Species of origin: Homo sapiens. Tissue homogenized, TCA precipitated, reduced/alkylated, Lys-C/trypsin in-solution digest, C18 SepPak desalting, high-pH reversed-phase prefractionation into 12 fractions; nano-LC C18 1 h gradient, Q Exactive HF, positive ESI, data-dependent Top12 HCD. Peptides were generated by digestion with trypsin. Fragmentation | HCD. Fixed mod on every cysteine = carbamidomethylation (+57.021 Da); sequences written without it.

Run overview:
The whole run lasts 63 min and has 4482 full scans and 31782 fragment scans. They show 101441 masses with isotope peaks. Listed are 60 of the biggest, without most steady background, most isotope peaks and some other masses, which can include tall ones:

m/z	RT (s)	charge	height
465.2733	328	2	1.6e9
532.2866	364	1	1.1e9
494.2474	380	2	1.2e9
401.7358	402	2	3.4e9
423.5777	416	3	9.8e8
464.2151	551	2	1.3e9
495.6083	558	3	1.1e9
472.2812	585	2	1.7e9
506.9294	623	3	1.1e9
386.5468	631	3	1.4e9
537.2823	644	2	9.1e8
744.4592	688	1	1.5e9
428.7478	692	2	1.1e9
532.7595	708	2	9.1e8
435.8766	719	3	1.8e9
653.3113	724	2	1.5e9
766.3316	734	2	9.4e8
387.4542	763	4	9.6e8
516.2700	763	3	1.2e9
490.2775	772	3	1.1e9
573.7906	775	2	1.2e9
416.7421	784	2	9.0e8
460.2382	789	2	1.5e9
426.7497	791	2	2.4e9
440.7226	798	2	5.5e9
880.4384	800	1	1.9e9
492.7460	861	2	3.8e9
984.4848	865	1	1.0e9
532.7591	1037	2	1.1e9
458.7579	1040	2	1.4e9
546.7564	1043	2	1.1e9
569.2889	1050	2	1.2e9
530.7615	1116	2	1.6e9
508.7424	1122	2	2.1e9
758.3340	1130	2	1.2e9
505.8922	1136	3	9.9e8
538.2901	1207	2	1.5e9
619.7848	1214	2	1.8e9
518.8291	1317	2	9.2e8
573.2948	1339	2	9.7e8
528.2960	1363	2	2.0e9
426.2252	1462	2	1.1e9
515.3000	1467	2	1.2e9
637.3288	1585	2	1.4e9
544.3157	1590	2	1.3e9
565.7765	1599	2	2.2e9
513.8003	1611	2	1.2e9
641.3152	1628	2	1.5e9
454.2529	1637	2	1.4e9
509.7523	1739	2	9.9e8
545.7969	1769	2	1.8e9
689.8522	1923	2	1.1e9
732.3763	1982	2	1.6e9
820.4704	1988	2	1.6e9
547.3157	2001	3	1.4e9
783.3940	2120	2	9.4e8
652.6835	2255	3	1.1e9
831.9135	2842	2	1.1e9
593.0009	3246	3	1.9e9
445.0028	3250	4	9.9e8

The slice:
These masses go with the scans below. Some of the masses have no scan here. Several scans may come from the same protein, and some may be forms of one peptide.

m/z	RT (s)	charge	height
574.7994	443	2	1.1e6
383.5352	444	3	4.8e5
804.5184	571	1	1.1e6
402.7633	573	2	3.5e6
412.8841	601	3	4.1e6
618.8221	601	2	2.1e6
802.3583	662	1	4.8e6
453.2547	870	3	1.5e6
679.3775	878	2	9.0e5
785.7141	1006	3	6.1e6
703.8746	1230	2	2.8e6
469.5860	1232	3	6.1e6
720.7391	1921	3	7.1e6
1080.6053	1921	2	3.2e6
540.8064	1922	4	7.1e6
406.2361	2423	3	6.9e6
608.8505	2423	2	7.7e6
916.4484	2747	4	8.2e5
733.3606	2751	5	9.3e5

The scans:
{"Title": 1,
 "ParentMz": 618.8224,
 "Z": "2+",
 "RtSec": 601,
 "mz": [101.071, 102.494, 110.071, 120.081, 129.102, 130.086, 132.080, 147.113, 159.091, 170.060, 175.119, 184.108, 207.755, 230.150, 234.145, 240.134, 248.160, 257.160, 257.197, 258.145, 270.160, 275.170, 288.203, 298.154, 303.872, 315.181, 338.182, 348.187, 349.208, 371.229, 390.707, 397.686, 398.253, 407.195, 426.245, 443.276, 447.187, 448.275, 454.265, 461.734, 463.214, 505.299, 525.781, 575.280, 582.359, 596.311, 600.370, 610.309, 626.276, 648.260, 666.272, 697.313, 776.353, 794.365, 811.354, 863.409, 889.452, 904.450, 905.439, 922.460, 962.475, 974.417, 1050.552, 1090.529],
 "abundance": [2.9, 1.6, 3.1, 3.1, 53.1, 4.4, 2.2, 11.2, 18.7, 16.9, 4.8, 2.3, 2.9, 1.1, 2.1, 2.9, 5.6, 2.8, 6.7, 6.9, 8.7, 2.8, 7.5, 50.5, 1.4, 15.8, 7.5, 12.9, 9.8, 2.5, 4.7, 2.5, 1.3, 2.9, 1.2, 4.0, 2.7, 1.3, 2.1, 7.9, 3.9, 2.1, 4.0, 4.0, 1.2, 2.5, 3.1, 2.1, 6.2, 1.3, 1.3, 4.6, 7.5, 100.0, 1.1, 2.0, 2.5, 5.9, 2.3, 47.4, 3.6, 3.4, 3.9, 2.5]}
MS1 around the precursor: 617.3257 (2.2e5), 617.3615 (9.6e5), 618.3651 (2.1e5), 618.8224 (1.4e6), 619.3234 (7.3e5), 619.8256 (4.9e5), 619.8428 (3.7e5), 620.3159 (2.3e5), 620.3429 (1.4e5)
What each peak is: y1 147.113; y2 234.145; y4 348.187; y5 463.214; y6 626.276; y7 697.313; y8 794.365; y8(2+) 397.686; y9 922.460; y9(2+) 461.734; y10 1050.552; y10(2+) 525.781; b2 315.181; b3 443.276; b7 889.452; b10 1090.529; y1-H2O 129.102; y1-NH3 130.086; y8-H2O 776.353; y9-H2O 904.450; y9-NH3 905.439; b2-NH3 298.154; b3-NH3 426.245; prec-NH3(2+) 610.309; int(KK) 257.197; int(PAYD) 447.187; imm W 159.091
Shortlist:
- WKKPAYDGGSK | confident, 99%

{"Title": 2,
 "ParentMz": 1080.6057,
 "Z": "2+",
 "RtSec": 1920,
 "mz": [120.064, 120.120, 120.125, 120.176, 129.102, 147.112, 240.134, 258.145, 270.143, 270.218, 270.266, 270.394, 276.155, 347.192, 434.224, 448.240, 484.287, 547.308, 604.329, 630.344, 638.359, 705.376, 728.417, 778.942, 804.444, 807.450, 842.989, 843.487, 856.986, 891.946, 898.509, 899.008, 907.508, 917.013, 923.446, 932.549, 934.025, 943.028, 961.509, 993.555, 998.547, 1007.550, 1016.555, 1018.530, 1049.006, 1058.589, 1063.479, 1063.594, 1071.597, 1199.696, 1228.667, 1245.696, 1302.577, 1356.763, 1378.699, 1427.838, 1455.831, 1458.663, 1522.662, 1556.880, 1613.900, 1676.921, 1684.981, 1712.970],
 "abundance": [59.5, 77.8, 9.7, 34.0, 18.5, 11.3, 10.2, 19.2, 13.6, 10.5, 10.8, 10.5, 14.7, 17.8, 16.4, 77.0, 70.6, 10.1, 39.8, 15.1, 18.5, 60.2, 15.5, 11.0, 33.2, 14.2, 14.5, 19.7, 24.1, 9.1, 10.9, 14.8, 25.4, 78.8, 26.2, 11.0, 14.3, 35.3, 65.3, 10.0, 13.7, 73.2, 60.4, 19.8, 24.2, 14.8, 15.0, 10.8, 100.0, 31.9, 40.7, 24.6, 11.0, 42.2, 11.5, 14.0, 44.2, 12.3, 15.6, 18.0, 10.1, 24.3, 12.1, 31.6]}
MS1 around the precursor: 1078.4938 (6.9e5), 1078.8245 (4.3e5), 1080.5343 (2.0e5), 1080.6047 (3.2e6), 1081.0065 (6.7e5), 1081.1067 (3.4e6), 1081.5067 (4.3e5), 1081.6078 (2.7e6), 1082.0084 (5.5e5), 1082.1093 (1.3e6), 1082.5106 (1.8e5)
What each peak is: y1 147.112; y2 276.155; y3 347.192; y4 448.240; y5 547.308; y6 604.329; y7 705.376; y8 804.444; y12 1199.696; y17 1676.921; y18(2+) 917.013; b4 484.287; b6 638.359; b9 961.509; b10 1018.530; b12 1228.667; b13 1356.763; b14 1455.831; b14(2+) 728.417; b15 1556.880; b15(2+) 778.942; b16 1613.900; b16(2+) 807.450; b17 1712.970; b17(2+) 856.986; b18(2+) 907.508; b19(2+) 943.028; b20(2+) 1007.550; y1-H2O 129.102; y2-H2O 258.145; b18-H2O(2+) 898.509; b19-H2O(2+) 934.025; b20-H2O(2+) 998.547; a14 1427.838; a17 1684.981; prec-H2O(2+) 1071.597; b18-H2O(2+) M+1 899.008
Shortlist:
- VLDRPGPPEGPLKVTGVTAEK | confident, 99%

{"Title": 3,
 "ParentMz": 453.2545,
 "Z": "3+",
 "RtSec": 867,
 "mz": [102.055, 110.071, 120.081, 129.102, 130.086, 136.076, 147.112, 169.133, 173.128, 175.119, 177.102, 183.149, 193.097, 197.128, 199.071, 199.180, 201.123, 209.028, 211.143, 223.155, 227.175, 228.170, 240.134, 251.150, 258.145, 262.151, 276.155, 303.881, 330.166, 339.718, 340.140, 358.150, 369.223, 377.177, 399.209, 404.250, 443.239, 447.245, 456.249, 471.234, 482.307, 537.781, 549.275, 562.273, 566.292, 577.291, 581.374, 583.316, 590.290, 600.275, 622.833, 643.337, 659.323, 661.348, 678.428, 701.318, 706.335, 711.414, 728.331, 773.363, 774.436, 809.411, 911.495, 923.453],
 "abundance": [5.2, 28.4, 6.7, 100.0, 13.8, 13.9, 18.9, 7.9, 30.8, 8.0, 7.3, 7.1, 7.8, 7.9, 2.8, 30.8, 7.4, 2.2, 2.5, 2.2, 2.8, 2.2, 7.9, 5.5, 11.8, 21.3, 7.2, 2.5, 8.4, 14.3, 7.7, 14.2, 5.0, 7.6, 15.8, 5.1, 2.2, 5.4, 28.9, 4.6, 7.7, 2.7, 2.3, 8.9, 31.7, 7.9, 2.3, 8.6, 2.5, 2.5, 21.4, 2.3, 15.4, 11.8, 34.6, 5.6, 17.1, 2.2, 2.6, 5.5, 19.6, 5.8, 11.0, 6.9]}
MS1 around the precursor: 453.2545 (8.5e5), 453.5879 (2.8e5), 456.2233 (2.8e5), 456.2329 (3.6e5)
What each peak is: y1 147.112; y2 276.155; y3 404.250; y5 661.348; y6 774.436; y7 911.495; y7(2+) 456.249; y8(2+) 537.781; y9(2+) 566.292; y10(2+) 622.833; b2 227.175; y1-H2O 129.102; y1-NH3 130.086; y2-H2O 258.145; y5-H2O 643.337; a2 199.180; prec-H2O(3+) 447.245; int(GYH) 358.150; int(IGYH) 471.234; imm E 102.055; imm H 110.071; imm Y 136.076
Shortlist:
- IIGYHLEQKEK | confident, 99%

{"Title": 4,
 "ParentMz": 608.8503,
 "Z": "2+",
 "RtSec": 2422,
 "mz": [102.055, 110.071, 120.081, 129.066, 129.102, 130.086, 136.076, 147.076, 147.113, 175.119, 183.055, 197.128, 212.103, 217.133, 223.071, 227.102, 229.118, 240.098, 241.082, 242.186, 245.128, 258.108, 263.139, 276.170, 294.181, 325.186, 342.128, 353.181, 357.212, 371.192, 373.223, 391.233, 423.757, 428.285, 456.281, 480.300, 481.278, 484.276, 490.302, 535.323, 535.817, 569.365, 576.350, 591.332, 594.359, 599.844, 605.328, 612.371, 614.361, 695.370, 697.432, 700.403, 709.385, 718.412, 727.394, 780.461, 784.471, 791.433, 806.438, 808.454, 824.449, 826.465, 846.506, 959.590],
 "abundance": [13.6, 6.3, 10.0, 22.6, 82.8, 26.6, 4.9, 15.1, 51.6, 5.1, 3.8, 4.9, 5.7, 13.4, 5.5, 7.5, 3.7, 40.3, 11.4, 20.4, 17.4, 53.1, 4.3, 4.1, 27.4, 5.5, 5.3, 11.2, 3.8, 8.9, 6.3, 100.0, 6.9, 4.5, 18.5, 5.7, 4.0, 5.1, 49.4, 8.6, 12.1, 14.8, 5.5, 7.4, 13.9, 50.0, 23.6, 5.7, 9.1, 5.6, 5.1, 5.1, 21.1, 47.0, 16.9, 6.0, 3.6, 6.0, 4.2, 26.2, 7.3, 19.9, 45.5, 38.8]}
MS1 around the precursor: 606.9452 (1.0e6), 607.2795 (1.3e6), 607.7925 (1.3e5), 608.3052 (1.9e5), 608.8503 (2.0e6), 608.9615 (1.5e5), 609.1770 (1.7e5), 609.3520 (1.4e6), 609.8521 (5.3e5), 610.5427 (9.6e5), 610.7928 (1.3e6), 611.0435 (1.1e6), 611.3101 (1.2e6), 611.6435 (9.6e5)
What each peak is: y1 147.113; y2 294.181; y3 391.233; y4 490.302; y5 605.328; y6 718.412; y7 846.506; y7(2+) 423.757; y8 959.590; y8(2+) 480.300; b2 258.108; b3 371.192; b5 612.371; b6 727.394; b7 826.465; y1-H2O 129.102; y1-NH3 130.086; y2-H2O 276.170; y3-H2O 373.223; y6-H2O 700.403; y9-H2O(2+) 535.323; y9-NH3(2+) 535.817; b2-H2O 240.098; b2-NH3 241.082; b3-H2O 353.181; b4-H2O 481.278; b5-H2O 594.359; b6-H2O 709.385; b7-H2O 808.454; a1 102.055; prec-H2O(2+) 599.844; int(VP) 197.128; int(PF-CO) 217.133; int(ID) 229.118; int(LK) 242.186; int(PF) 245.128; int(KID) 357.212; int(KIDV) 456.281; imm F 120.081
Shortlist:
- EQLKIDVPFK | confident, 99%

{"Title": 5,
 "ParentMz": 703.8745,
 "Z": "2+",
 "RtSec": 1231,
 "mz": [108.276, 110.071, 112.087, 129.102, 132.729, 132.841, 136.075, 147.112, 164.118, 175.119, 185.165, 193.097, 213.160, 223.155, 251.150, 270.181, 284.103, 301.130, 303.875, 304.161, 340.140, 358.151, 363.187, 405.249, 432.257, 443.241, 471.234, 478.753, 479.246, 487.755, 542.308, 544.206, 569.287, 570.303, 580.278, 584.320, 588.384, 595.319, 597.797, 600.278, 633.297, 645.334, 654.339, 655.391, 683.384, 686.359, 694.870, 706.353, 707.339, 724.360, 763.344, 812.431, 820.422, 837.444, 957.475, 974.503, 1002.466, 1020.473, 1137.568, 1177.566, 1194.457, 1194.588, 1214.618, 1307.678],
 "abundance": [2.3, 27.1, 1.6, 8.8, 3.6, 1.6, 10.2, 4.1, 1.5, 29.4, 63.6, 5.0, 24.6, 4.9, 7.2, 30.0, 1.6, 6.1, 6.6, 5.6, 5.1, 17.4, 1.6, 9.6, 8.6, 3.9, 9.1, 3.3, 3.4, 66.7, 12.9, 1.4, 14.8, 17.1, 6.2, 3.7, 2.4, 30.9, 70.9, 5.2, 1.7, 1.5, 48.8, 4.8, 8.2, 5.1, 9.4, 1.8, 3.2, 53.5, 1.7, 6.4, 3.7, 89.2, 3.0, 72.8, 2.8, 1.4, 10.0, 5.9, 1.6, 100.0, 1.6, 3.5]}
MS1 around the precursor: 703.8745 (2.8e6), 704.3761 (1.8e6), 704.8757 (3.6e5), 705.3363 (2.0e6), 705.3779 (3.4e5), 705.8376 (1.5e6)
What each peak is: y1 175.119; y2 304.161; y3 432.257; y4 595.319; y5 724.360; y6 837.444; y7 974.503; y7(2+) 487.755; y8 1137.568; y8(2+) 569.287; y9 1194.588; y9(2+) 597.797; y10 1307.678; y10(2+) 654.339; b2 213.160; b3 270.181; b5 570.303; b6 683.384; b7 812.431; y5-H2O 706.353; y5-NH3 707.339; y6-NH3 820.422; y7-H2O(2+) 478.753; y9-NH3 1177.566; y10-H2O(2+) 645.334; b8-H2O 957.475; b8-H2O(2+) 479.246; b10-H2O 1214.618; a2 185.165; a5 542.308; a6 655.391; prec-H2O(2+) 694.870; int(HL-CO) 223.155; int(HL) 251.150; int(YH) 301.130; int(GYH) 358.151; int(IGYH) 471.234; imm H 110.071; imm R-NH3 112.087; imm Y 136.075
Shortlist:
- VIGYHLEYKER | confident, 99%

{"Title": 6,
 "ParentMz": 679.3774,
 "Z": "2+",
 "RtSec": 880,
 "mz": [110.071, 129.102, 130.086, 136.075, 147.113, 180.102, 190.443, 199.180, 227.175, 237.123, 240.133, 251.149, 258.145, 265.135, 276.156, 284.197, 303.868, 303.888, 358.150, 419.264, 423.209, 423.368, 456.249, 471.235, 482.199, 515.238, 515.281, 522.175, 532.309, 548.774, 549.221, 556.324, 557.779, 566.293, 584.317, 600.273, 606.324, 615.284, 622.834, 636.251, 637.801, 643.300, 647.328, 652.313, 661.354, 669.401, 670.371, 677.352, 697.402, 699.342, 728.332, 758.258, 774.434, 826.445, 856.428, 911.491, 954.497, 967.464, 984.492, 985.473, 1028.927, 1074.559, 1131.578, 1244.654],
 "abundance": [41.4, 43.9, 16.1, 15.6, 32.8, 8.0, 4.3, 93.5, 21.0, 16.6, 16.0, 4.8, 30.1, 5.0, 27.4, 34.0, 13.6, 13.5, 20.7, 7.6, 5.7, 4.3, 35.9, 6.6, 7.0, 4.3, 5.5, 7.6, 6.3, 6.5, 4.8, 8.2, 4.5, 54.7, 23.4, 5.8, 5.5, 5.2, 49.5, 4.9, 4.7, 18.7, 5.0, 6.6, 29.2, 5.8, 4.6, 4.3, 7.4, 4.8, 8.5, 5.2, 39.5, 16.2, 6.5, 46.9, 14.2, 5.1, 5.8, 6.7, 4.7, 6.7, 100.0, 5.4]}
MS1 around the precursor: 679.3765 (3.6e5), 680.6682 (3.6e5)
The same neutral mass as scan 3, at another charge and at about the same time. Recurring here: that scan's y1, y2, y5, y6, y7, y7(2+), y9(2+) and y10(2+).
What each peak is: y1 147.113; y2 276.156; y4 532.309; y5 661.354; y6 774.434; y7 911.491; y7(2+) 456.249; y8 1074.559; y9 1131.578; y9(2+) 566.293; y10 1244.654; y10(2+) 622.834; b2 227.175; b3 284.197; b5 584.317; b6 697.402; b7 826.445; b8 954.497; b10(2+) 606.324; y1-H2O 129.102; y1-NH3 130.086; y2-H2O 258.145; y4-NH3 515.281; y9-NH3(2+) 557.779; a2 199.180; a5 556.324; prec-H2O(2+) 670.371; int(HL) 251.149; int(GYH) 358.150; int(IGYH) 471.235; imm H 110.071; imm Y 136.075
Shortlist:
- IIGYHLEQKEK | confident, 99%

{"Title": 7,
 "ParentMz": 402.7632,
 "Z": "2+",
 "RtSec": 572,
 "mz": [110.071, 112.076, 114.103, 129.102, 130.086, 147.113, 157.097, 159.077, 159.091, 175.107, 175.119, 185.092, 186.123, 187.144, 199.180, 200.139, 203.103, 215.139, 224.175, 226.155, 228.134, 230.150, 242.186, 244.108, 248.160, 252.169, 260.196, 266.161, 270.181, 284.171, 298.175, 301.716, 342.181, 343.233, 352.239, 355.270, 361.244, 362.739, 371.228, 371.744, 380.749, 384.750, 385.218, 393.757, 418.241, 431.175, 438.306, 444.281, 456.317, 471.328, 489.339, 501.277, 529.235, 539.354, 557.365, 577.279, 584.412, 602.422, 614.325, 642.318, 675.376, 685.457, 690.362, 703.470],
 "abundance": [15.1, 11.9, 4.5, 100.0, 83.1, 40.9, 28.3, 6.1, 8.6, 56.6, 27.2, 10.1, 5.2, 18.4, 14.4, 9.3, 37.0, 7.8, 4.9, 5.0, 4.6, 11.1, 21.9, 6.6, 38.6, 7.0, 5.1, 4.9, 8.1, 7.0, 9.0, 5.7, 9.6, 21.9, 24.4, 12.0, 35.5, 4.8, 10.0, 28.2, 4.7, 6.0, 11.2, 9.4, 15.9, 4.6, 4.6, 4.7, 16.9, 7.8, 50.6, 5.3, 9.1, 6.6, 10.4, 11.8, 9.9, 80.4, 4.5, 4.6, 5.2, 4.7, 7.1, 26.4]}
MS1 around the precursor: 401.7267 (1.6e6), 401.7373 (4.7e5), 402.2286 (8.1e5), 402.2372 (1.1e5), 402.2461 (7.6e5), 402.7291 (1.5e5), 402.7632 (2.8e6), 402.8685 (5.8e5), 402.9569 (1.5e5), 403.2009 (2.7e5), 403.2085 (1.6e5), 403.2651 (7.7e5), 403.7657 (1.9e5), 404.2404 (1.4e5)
What each peak is: y1 147.113; y2 248.160; y3 361.244; y4 489.339; y5 602.422; y5(2+) 301.716; y6 703.470; y6(2+) 352.239; b2 203.103; b4 444.281; b5 557.365; y1-H2O 129.102; y1-NH3 130.086; y2-H2O 230.150; y3-H2O 343.233; y4-H2O 471.328; y5-H2O 584.412; y6-H2O 685.457; b2-H2O 185.092; b3-H2O 298.175; b5-H2O 539.354; b5-H2O(2+) 270.181; a2 175.107; prec-H2O(2+) 393.757; int(TI-CO) 187.144; int(TI) 215.139; int(IK) 242.186; int(IKI) 355.270; int(TIKI) 456.317
Shortlist:
- TTIKITK | confident, 99%

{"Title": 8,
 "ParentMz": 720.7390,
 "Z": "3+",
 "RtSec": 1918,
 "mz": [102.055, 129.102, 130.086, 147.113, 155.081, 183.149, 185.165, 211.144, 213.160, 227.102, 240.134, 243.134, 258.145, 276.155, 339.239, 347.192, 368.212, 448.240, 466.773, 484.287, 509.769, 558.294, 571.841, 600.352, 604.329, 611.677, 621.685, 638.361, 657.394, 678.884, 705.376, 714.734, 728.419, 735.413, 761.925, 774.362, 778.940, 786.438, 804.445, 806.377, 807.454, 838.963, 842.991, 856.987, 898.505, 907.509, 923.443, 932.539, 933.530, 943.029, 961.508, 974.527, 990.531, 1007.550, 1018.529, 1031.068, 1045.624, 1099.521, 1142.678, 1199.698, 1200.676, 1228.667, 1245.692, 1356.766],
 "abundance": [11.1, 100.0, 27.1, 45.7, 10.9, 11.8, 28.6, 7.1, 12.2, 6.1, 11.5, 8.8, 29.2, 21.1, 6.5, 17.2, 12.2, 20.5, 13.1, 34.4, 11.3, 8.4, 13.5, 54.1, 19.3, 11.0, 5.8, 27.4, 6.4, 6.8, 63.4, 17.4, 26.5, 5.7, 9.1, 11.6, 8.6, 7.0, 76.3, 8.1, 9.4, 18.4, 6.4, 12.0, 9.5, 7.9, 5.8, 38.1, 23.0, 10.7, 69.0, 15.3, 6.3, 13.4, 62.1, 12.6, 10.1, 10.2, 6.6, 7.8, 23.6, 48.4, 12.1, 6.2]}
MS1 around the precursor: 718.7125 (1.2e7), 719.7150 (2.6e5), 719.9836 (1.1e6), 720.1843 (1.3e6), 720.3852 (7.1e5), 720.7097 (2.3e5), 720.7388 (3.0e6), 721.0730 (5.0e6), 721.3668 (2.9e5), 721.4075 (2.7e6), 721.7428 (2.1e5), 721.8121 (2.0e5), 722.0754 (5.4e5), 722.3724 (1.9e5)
Same neutral mass as scan 2, in a different charge state and at about the same time. The peaks in common include scan 2's y1, y2, y3, y4, y6, y7, y8 and y12.
What each peak is: y1 147.113; y2 276.155; y3 347.192; y4 448.240; y6 604.329; y7 705.376; y8 804.445; y9 932.539; y9(2+) 466.773; y10 1045.624; y11 1142.678; y11(2+) 571.841; y12 1199.698; y12(2+) 600.352; y15(2+) 761.925; y17(2+) 838.963; y18(3+) 611.677; y19(2+) 974.527; y20(2+) 1031.068; b2 213.160; b4 484.287; b6 638.361; b7 735.413; b7(2+) 368.212; b9 961.508; b10 1018.529; b10(2+) 509.769; b11(2+) 558.294; b12 1228.667; b13 1356.766; b13(2+) 678.884; b14(2+) 728.419; b15(2+) 778.940; b16(2+) 807.454; b17(2+) 856.987; b18(2+) 907.509; b19(2+) 943.029; b20(2+) 1007.550; y1-H2O 129.102; y1-NH3 130.086; y2-H2O 258.145; y8-H2O 786.438; b18-H2O(2+) 898.505; a2 185.165; a10 990.531; a12 1200.676; prec-H2O(3+) 714.734; int(PG) 155.081; int(PL-CO) 183.149; int(PL) 211.144; int(PE) 227.102; int(PLK) 339.239; imm E 102.055
Shortlist:
- VLDRPGPPEGPLKVTGVTAEK | confident, 99%

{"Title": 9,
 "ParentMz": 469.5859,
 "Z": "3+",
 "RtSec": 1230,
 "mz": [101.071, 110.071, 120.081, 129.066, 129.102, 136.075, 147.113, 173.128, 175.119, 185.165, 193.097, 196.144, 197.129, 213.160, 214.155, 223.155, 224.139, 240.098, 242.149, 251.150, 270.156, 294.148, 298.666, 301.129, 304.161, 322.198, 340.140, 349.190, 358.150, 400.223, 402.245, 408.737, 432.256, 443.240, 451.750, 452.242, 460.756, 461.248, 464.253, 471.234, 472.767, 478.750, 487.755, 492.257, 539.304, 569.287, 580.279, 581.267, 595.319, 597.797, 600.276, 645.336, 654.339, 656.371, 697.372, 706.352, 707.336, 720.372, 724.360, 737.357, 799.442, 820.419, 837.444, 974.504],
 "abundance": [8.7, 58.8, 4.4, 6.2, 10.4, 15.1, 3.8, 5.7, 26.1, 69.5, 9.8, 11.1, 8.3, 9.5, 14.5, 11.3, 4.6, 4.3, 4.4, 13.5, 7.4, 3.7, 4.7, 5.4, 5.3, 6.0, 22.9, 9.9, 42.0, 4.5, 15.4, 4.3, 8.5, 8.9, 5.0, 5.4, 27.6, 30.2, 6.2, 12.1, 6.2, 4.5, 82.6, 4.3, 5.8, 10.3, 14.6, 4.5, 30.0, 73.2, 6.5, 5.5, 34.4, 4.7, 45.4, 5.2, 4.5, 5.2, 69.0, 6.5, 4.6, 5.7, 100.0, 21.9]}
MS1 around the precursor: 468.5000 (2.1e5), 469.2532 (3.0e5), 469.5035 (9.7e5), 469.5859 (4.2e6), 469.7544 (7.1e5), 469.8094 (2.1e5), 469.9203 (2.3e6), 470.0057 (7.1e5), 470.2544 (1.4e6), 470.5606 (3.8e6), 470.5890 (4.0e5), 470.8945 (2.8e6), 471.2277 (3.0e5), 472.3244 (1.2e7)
The same neutral mass as scan 5, at another charge and at about the same time. The peaks in common include scan 5's y4, y5, y6, y7, y7(2+), y8(2+), y9(2+) and y10(2+).
What each peak is: y1 175.119; y2 304.161; y3 432.256; y4 595.319; y5 724.360; y6 837.444; y7 974.504; y7(2+) 487.755; y8(2+) 569.287; y9(2+) 597.797; y10(2+) 654.339; b2 213.160; y5-H2O 706.352; y5-NH3 707.336; y6-NH3 820.419; y7-H2O(2+) 478.750; y10-H2O(2+) 645.336; a2 185.165; int(HL-CO) 223.155; int(HL) 251.150; int(YH) 301.129; int(GYH) 358.150; int(IGYH) 471.234; imm H 110.071; imm Y 136.075
Shortlist:
- VIGYHLEYKER | confident, 99%

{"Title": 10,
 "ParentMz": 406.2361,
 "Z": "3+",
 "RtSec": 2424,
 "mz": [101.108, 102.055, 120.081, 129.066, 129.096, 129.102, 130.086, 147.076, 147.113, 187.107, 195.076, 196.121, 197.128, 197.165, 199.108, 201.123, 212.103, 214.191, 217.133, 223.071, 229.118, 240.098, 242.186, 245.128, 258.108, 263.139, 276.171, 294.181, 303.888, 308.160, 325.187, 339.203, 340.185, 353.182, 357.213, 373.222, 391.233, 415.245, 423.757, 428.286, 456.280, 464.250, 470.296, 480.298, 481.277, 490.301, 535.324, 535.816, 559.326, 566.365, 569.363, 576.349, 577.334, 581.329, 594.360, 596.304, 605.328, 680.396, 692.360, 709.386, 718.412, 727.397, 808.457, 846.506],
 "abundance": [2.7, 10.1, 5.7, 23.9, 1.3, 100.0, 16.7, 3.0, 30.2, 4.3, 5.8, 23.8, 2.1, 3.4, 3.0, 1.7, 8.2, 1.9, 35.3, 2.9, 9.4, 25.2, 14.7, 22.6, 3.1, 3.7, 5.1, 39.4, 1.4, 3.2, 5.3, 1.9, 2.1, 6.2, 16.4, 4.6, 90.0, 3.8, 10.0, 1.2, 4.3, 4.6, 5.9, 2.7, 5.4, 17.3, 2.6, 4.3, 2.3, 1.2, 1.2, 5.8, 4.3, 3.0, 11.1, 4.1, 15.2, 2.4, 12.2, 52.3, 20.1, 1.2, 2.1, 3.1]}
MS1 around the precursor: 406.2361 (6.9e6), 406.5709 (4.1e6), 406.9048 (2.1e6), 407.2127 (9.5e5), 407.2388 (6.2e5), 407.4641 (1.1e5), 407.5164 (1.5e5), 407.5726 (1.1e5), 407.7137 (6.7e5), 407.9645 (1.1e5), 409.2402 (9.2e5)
Same neutral mass as scan 4, in a different charge state and at about the same time. Recurring here: that scan's y2, y3, y4, y5, y6, y7, y7(2+) and y8(2+).
What each peak is: y1 147.113; y2 294.181; y3 391.233; y3(2+) 196.121; y4 490.301; y5 605.328; y6 718.412; y7 846.506; y7(2+) 423.757; y8(2+) 480.298; b2 258.108; b6 727.397; y1-H2O 129.102; y1-NH3 130.086; y2-H2O 276.171; y3-H2O 373.222; y7-NH3(2+) 415.245; y9-H2O(2+) 535.324; y9-NH3(2+) 535.816; b2-H2O 240.098; b3-H2O 353.182; b4-H2O 481.277; b5-H2O 594.360; b6-H2O 709.386; b7-H2O 808.457; a1 102.055; int(VP) 197.128; int(ID-CO) 201.123; int(LK-CO) 214.191; int(PF-CO) 217.133; int(ID) 229.118; int(LK) 242.186; int(PF) 245.128; int(KID) 357.213; int(KIDV) 456.280; int(LKID) 470.296; imm K 101.108; imm F 120.081
Shortlist:
- EQLKIDVPFK | confident, 99%

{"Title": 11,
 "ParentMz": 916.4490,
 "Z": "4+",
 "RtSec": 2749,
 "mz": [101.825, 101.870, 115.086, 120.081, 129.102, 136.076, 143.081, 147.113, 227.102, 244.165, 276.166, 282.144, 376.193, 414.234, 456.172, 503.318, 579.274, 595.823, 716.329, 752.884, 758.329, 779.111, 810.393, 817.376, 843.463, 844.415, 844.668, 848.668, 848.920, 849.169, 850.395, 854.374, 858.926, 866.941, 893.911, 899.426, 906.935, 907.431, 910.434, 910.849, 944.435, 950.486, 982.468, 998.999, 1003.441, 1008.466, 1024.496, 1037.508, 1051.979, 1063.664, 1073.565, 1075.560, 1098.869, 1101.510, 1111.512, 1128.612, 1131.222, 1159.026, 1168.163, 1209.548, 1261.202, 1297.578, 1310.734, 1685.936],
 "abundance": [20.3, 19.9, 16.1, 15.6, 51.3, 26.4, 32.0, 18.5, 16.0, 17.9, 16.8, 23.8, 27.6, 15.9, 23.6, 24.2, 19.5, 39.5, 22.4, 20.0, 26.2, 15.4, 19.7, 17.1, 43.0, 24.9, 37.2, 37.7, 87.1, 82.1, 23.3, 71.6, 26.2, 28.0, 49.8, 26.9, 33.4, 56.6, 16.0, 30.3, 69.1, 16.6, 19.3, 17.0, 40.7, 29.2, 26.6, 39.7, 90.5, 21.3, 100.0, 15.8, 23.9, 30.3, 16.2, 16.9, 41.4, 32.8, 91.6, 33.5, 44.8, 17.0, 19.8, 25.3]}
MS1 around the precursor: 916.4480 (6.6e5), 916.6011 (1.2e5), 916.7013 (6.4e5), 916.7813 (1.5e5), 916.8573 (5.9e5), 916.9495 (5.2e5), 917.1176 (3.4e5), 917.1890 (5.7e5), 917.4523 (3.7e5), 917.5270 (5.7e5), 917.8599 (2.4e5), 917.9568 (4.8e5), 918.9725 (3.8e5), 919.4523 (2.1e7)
What each peak is: y4 376.193; y8 854.374; y9 982.468; y10 1111.512; y11 1297.578; y15(2+) 850.395; y16(2+) 893.911; y17(2+) 944.435; y18(2+) 1008.466; y19(2+) 1051.979; y20(2+) 1101.510; y21(2+) 1159.026; y22(2+) 1209.548; y29(3+) 1037.508; y31(3+) 1098.869; y32(3+) 1131.222; y32(4+) 848.668; b2 143.081; a2 115.086; int(PPS) 282.144; y32(4+) M+1 848.920; y32(4+) M+2 849.169
Shortlist:
- AAEPPSPPGKVTLTDVSQTSASLMWEKPEHDGGSR | confident, 99%

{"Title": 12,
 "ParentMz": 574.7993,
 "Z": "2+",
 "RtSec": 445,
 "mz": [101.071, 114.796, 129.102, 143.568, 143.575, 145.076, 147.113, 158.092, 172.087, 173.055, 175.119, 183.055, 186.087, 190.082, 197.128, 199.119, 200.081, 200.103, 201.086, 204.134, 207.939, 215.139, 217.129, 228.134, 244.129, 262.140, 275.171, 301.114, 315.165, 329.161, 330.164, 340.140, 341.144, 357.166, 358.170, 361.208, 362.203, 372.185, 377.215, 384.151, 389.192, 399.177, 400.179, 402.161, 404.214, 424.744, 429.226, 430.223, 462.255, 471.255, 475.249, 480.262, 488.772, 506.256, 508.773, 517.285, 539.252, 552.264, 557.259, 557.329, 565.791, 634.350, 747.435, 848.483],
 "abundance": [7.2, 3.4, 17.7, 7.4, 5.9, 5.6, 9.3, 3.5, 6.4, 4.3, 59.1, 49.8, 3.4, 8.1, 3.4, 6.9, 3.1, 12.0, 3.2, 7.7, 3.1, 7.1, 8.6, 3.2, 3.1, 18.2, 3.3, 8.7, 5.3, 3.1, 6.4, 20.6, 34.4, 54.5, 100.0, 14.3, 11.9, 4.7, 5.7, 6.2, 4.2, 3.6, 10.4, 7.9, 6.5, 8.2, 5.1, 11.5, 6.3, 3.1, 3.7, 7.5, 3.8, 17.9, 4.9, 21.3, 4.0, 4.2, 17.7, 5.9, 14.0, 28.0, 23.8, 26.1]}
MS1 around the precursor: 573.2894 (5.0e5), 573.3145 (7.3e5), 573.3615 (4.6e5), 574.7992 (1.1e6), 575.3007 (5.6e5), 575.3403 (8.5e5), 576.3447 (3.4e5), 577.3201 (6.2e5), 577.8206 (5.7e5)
What each peak is: y1 175.119; y3 377.215; y4 506.256; y5 634.350; y6 747.435; y7 848.483; y7(2+) 424.744; y8(2+) 488.772; y9(2+) 517.285; b2 173.055; b3 301.114; b4 402.161; y1-NH3 158.092; y8-NH3(2+) 480.262; y9-NH3(2+) 508.773; b4-H2O 384.151; prec-H2O(2+) 565.791; imm Q 101.071
Shortlist:
- DGQTLKETTR | confident, 99%

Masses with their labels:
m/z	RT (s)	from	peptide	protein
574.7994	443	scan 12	DGQTLKETTR	TTN
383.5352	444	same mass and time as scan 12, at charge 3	DGQTLKETTR	TTN
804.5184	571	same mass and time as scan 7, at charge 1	TTIKITK	TTN
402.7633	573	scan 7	TTIKITK	TTN
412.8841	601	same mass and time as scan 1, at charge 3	WKKPAYDGGSK	TTN
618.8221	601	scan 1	WKKPAYDGGSK	TTN
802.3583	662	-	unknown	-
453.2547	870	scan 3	IIGYHLEQKEK	TTN
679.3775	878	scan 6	IIGYHLEQKEK	TTN
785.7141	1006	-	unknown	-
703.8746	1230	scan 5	VIGYHLEYKER	TTN
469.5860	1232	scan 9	VIGYHLEYKER	TTN
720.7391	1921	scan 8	VLDRPGPPEGPLKVTGVTAEK	TTN
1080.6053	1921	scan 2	VLDRPGPPEGPLKVTGVTAEK	TTN
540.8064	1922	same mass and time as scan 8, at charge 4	VLDRPGPPEGPLKVTGVTAEK	TTN
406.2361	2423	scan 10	EQLKIDVPFK	TTN
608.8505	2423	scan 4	EQLKIDVPFK	TTN
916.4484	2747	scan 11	AAEPPSPPGKVTLTDVSQTSASLMWEKPEHDGGSR	TTN
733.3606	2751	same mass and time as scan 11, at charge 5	AAEPPSPPGKVTLTDVSQTSASLMWEKPEHDGGSR	TTN

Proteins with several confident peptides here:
- Scans 1, 2, 3, 4, 5, 6, 7, 8, 9, 10, 11 and 12: 8 peptides of Titin (TTN, Q8WZ42). These scans cover residues 25136-25170, 25389-25395, 25463-25473, 25550-25560, 25725-25745, 26337-26346, 26358-26367 and 26545-26555 of its 34350 residues.